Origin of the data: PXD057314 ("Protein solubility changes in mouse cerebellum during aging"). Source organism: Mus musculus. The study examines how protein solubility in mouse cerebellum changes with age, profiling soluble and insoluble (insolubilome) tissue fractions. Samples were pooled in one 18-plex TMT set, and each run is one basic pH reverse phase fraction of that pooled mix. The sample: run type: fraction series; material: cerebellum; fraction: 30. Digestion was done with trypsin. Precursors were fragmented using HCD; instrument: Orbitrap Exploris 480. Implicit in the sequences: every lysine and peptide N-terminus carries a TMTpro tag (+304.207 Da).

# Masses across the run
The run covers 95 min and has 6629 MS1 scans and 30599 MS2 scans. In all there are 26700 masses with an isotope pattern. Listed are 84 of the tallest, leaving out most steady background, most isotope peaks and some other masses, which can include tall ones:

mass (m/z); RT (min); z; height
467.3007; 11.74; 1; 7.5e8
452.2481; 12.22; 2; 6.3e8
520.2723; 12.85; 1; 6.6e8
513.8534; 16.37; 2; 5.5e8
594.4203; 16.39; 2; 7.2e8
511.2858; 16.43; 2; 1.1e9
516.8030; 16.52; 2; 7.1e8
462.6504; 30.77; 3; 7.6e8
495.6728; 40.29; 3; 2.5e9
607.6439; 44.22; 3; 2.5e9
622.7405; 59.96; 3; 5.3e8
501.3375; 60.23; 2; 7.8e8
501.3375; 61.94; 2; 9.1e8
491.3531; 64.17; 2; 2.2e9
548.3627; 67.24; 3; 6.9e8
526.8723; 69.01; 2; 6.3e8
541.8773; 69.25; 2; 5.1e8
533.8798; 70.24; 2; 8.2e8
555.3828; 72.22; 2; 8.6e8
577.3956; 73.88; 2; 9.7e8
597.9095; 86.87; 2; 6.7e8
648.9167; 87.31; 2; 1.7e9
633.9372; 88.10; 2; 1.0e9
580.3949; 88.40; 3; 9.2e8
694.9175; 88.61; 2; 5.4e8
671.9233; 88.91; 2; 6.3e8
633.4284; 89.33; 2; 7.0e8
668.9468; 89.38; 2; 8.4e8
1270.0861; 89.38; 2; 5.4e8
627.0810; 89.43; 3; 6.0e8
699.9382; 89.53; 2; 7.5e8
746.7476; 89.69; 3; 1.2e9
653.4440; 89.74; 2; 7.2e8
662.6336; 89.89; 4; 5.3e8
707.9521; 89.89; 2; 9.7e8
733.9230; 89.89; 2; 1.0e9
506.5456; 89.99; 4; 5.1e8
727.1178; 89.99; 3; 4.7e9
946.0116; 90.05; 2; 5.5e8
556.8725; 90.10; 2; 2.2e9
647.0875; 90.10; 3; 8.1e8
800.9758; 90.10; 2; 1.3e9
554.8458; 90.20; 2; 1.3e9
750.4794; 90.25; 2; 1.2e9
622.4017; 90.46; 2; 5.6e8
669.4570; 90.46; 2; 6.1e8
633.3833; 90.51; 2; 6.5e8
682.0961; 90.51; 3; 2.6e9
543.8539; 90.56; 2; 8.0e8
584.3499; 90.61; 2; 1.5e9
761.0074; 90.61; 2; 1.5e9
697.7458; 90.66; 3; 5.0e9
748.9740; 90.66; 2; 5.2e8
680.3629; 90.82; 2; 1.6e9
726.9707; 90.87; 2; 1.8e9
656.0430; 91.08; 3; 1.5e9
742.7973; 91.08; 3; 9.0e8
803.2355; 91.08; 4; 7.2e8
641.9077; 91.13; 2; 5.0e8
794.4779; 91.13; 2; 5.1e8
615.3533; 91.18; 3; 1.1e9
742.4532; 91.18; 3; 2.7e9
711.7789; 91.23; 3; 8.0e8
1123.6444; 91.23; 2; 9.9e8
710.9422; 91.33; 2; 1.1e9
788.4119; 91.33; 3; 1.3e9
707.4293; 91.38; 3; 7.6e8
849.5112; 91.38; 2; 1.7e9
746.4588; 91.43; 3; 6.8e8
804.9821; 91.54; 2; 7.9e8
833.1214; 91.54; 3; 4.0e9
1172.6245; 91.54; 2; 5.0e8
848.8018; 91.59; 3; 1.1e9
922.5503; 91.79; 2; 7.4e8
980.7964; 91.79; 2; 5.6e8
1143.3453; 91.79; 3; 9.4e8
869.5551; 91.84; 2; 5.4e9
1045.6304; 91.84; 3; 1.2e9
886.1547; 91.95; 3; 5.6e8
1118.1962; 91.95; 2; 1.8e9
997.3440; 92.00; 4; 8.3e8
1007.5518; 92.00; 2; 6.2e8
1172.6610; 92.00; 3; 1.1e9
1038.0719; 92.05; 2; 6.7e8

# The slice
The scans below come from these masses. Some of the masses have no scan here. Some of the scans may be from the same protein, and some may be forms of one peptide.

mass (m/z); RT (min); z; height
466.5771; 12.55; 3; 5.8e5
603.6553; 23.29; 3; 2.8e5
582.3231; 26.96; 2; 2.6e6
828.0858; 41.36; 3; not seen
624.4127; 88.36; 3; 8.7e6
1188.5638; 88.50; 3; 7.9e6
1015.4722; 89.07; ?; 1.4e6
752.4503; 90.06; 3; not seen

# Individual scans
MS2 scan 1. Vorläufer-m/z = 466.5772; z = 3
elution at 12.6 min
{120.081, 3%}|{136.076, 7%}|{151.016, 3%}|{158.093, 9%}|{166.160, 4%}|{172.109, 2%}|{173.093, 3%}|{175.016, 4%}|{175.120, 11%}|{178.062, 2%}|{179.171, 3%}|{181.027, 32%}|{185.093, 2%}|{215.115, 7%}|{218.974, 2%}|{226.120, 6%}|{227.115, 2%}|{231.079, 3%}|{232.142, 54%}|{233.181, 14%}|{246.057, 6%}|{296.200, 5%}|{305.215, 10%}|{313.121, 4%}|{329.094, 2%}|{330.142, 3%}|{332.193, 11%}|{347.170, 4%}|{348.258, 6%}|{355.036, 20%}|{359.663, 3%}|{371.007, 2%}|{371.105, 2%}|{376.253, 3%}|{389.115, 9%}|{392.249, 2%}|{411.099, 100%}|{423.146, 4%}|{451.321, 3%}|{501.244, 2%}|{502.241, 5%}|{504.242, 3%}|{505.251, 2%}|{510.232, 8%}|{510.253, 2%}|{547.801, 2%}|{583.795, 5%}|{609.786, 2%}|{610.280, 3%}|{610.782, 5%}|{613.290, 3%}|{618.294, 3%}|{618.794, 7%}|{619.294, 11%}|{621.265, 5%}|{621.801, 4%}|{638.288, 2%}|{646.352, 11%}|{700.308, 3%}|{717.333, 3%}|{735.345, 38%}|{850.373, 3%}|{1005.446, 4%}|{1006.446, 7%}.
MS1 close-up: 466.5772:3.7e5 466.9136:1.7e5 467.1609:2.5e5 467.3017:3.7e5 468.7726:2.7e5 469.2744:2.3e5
Sequence: SRDPQYDGR - secure, 99%
From: Lipolysis-stimulated lipoprotein receptor (Lsr, Q99KG5)
Marked peaks: 175.120 is y1+ +R, 232.142 is y2+ +G, 347.170 is y3+ +D, 510.232 is y4+ +Y, 638.288 is y5+ +Q, 735.345 is y6+ +P, 850.373 is y7+ +D, 392.249 is b1+ +S, 332.193 is b3++ +RD, 583.795 is b7++, 158.093 is y1-NH3+, 215.115 is y2-NH3+, 330.142 is y3-NH3+, 621.265 is y5-NH3+, 717.333 is y6-H2O+, 359.663 is y6-NH3++, 646.352 is b3-NH3+, 136.076 is immonium Y, 305.215 is intact tag

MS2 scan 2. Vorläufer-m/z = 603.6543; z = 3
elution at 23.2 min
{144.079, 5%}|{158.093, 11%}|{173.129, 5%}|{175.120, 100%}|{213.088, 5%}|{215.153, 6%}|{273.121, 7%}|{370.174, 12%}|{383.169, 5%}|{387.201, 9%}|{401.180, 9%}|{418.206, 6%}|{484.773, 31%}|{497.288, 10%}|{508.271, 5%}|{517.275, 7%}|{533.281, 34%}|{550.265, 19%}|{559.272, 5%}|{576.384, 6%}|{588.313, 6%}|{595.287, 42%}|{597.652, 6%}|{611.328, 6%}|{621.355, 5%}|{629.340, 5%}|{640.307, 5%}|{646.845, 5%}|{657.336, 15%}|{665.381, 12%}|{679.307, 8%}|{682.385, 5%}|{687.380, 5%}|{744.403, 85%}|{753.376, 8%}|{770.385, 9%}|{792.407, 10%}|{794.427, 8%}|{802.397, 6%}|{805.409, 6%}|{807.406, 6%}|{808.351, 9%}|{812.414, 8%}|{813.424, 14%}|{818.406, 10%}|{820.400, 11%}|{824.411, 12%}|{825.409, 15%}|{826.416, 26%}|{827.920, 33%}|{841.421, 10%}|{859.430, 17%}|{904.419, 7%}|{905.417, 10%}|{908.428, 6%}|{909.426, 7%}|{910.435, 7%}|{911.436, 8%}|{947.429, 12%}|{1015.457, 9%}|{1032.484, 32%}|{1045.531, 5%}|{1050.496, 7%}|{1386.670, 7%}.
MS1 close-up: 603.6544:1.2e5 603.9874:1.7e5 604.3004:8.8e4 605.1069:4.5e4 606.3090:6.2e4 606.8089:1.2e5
Sequence: TTGTERDGVAVGGER - secure, 99%
From: XK-related protein 7 (Xkr7, Q5GH64)
Marked peaks: 175.120 is y1+ +R, 418.206 is y4+ +GGE, 517.275 is y5+ +V, 588.313 is y6+ +A, 687.380 is y7+ +V, 744.403 is y8+ +G, 859.430 is y9+ +D, 508.271 is y10++ +R, 665.381 is b4+, 794.427 is b5+ +E, 533.281 is b7++ +RD, 611.328 is b9++ +GV, 646.845 is b10++ +A, 158.093 is y1-NH3+, 401.180 is y4-NH3+, 841.421 is y9-H2O+, 1386.670 is y14-NH3+, 597.652 is prec-H2O+++, 387.201 is int. TER

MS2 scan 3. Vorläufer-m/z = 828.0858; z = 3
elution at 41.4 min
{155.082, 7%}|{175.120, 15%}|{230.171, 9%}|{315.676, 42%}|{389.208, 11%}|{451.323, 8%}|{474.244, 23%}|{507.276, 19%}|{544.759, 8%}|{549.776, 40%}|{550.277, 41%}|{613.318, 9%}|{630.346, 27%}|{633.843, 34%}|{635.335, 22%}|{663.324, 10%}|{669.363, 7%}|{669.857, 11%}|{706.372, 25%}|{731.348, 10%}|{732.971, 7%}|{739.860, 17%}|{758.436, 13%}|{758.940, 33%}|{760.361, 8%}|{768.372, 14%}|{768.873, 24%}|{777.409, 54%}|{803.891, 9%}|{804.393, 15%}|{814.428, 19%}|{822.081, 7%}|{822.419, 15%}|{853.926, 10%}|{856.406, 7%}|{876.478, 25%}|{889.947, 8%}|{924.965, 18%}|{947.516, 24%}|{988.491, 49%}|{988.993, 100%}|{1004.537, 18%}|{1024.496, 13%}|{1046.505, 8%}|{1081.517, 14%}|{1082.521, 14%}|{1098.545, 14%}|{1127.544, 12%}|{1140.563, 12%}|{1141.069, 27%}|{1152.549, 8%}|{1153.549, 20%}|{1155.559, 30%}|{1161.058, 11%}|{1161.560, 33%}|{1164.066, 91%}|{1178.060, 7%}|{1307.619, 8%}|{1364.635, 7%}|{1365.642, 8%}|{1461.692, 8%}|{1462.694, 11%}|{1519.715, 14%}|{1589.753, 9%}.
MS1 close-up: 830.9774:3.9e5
Sequence: SDGAAAVAGPGPEGPAGADRGGAGGR - probable, 90%
From: XK-related protein 7 (Xkr7, Q5GH64)
Marked peaks: 175.120 is y1+ +R, 474.244 is y6+, 630.346 is y7+ +R, 315.676 is y7++, 1098.545 is y13+, 549.776 is y13++, 739.860 is y17++, 768.372 is y18++ +G, 803.891 is y19++ +A, 988.491 is y24++, 507.276 is b2+ +SD, 635.335 is b4+ +GA, 706.372 is b5+ +A, 777.409 is b6+ +A, 876.478 is b7+ +V, 947.516 is b8+ +A, 1004.537 is b9+ +G, 613.318 is y7-NH3+, 856.406 is y10-NH3+, 1024.496 is y12-NH3+, 1081.517 is y13-NH3+, 1307.619 is y15-NH3+, 1364.635 is y16-NH3+, 1461.692 is y17-NH3+, 731.348 is y17-NH3++, 1589.753 is y19-NH3+, 822.081 is prec-H2O+++, 822.419 is prec-NH3+++, 155.082 is int. GP, 550.277 is y13++ isotope, 768.873 is y18++ isotope, 804.393 is y19++ isotope, 988.993 is y24++ isotope, 1082.521 is y13-NH3+ isotope, 1365.642 is y16-NH3+ isotope, 1462.694 is y17-NH3+ isotope

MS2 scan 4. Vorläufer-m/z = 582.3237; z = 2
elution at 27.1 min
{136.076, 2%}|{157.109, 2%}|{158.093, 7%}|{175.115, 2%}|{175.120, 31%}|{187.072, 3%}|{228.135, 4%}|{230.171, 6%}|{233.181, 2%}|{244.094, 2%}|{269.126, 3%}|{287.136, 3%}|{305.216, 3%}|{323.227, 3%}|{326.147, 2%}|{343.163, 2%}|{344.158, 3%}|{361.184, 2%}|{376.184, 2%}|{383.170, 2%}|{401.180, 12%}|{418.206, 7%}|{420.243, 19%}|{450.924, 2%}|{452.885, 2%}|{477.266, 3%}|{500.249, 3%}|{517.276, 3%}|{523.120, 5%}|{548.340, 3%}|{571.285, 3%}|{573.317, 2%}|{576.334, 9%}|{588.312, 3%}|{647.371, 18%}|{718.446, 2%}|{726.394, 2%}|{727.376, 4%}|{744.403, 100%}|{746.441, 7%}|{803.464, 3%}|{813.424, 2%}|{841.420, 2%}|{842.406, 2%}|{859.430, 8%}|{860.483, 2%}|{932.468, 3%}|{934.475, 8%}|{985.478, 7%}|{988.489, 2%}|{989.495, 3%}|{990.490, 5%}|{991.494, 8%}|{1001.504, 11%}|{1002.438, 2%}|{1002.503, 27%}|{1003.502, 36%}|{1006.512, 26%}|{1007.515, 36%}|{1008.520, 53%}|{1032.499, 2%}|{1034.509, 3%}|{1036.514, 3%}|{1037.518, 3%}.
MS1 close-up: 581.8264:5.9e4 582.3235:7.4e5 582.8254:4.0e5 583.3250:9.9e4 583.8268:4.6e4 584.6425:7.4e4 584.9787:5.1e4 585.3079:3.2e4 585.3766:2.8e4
Against scan 2, the neutral mass is about 645.31 Da lighter. Shared peaks include scan 2's y1+, y4+, y5+, y6+ and y8+.
Sequence: DGVAVGGER - secure, 99%
From: XK-related protein 7 (Xkr7, Q5GH64)
Marked peaks: 175.120 is y1+ +R, 361.184 is y3+ +GE, 418.206 is y4+ +G, 517.276 is y5+ +V, 588.312 is y6+ +A, 744.403 is y8+ +GV, 420.243 is b1+ +D, 477.266 is b2+ +G, 576.334 is b3+ +V, 647.371 is b4+ +A, 746.441 is b5+ +V, 803.464 is b6+ +G, 860.483 is b7+ +G, 157.109 is y1-H2O+, 158.093 is y1-NH3+, 287.136 is y2-NH3+, 344.158 is y3-NH3+, 401.180 is y4-NH3+, 500.249 is y5-NH3+, 571.285 is y6-NH3+, 726.394 is y8-H2O+, 727.376 is y8-NH3+, 548.340 is a3+, 718.446 is a5+, 573.317 is prec-H2O++, 187.072 is int. GE, 228.135 is int. GVA, 244.094 is int. GGE, 343.163 is int. VGGE, 305.216 is intact tag

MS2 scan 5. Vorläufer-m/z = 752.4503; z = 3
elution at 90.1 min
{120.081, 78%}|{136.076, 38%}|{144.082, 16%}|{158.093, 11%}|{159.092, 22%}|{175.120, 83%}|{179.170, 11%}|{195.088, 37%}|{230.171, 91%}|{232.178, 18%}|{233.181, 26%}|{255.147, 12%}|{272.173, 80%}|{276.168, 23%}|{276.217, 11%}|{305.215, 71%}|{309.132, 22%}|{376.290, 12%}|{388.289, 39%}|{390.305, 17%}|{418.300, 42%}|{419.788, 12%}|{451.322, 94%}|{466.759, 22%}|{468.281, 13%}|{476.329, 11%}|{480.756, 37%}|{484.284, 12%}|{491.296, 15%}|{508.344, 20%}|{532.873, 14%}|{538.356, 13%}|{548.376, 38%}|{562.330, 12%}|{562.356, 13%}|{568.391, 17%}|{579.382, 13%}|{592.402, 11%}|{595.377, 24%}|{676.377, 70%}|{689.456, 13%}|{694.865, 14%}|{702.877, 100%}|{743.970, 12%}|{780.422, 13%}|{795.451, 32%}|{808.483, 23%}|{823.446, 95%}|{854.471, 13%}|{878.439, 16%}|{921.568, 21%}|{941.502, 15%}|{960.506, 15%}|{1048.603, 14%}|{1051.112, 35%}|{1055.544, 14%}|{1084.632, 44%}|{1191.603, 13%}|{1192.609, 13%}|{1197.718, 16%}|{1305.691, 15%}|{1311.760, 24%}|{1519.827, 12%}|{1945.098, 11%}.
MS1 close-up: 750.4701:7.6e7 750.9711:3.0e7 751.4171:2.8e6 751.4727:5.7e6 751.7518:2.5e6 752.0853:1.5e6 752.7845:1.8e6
Sequence: KTILALEYSSPATPR - secure, 99%
From: XK-related protein 7 (Xkr7, Q5GH64)
Marked peaks: 175.120 is y1+ +R, 272.173 is y2+ +P, 878.439 is y8+, 1191.603 is y11+ +ALE, 419.788 is b2++ +KT, 476.329 is b3++ +I, 532.873 is b4++ +L, 568.391 is b5++ +A, 689.456 is b7++ +LE, 158.093 is y1-NH3+, 255.147 is y2-NH3+, 136.076 is immonium Y, 305.215 is intact tag, 1192.609 is y11+ isotope

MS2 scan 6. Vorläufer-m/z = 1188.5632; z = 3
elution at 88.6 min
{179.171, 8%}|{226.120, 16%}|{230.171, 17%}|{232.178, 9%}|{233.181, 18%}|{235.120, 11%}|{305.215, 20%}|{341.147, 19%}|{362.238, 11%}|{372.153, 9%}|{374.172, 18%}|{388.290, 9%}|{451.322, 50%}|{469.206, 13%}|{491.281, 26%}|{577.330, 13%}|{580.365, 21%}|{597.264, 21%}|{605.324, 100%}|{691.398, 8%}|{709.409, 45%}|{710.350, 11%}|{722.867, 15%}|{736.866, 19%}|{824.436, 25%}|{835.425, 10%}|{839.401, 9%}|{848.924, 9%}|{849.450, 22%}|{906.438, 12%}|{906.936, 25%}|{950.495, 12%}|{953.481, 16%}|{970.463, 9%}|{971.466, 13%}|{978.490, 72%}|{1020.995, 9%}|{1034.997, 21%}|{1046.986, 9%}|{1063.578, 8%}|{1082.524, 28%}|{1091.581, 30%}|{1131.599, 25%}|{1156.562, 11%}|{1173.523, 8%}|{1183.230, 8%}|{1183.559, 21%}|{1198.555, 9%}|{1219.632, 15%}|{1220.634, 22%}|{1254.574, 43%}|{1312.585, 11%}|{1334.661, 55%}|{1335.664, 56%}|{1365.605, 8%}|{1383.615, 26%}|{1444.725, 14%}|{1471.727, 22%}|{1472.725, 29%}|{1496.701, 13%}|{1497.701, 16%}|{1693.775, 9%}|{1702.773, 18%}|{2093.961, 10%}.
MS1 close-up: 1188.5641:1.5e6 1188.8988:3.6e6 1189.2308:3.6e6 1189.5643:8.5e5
Sequence: GENPFEIQDHPQDQQIEGDEEDEEK - secure, 99%
From: DBIRD complex subunit ZNF326 (Znf326, O88291)
Marked peaks: 451.322 is y1+ +K, 580.365 is y2+ +E, 709.409 is y3+ +E, 824.436 is y4+ +D, 953.481 is y5+ +E, 1082.524 is y6+ +E, 1254.574 is y8+ +GD, 1383.615 is y9+ +E, 1496.701 is y10+ +I, 1046.986 is y15++, 362.238 is b1+ +G, 491.281 is b2+ +E, 605.324 is b3+ +N, 849.450 is b5+ +PF, 978.490 is b6+ +E, 1091.581 is b7+ +I, 1219.632 is b8+ +Q, 1334.661 is b9+ +D, 1471.727 is b10+ +H, 848.924 is b12++ +PQ, 906.438 is b13++ +D, 970.463 is b14++ +Q, 691.398 is y3-H2O+, 1365.605 is y9-H2O+, 577.330 is a3+, 950.495 is a6+, 1063.578 is a7+, 226.120 is int. PQ, 235.120 is int. HP, 341.147 is int. ENP, 372.153 is int. QDQ, 374.172 is int. PFE, 469.206 is int. PQDQ, 597.264 is int. PQDQQ, 710.350 is int. PQDQQI, 305.215 is intact tag, 906.936 is b13++ isotope, 1220.634 is b8+ isotope, 1335.664 is b9+ isotope, 1472.725 is b10+ isotope, 1497.701 is y10+ isotope

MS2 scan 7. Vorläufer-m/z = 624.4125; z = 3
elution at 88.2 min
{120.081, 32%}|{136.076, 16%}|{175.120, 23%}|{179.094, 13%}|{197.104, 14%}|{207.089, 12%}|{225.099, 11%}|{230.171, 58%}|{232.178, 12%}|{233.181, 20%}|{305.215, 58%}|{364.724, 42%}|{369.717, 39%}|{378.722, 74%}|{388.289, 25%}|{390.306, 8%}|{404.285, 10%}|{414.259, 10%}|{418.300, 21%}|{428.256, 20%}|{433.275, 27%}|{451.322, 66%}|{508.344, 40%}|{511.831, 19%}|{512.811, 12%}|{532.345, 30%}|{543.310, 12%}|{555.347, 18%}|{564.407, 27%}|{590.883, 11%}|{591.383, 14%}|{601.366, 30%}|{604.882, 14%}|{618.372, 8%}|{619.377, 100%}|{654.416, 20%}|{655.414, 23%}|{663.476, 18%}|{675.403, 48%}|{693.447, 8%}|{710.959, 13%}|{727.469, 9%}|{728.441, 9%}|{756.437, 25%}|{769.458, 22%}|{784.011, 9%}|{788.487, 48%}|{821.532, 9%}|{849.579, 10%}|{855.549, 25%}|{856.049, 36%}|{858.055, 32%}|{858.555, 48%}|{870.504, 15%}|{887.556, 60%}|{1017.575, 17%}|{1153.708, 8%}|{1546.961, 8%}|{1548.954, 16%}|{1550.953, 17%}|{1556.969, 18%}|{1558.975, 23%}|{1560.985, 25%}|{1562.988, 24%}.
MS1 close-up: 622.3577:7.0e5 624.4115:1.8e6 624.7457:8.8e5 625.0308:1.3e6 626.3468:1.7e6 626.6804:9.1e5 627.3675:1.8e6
Sequence: LKGDSVVLK - secure, 99%
From: Immunoglobulin superfamily member 8 (Igsf8, Q8R366)
Marked peaks: 451.322 is y1+ +K, 564.407 is y2+ +L, 663.476 is y3+ +V, 849.579 is y5+ +SV, 727.469 is y8++ +KGD, 418.300 is b1+ +L, 511.831 is b4++ +KGD, 555.347 is b5++ +S, 604.882 is b6++ +V, 654.416 is b7++ +V, 710.959 is b8++ +L, 390.306 is a1+, 305.215 is intact tag

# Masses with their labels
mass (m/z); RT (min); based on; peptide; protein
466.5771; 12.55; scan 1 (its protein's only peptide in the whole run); SRDPQYDGR; Lsr (rests on one peptide)
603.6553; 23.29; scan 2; TTGTERDGVAVGGER; Xkr7
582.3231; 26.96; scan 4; DGVAVGGER; Xkr7
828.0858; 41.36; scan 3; SDGAAAVAGPGPEGPAGADRGGAGGR; Xkr7
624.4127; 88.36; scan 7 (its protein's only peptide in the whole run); LKGDSVVLK; Igsf8 (rests on one peptide)
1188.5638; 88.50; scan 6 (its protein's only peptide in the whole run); GENPFEIQDHPQDQQIEGDEEDEEK; Znf326 (rests on one peptide)
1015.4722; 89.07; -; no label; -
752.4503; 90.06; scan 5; KTILALEYSSPATPR; Xkr7

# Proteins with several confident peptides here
- Scans 2, 3, 4 and 5: 4 peptides of XK-related protein 7 (Xkr7, Q5GH64). These scans cover residues 5-30, 479-493 and 547-561 of its 580 residues.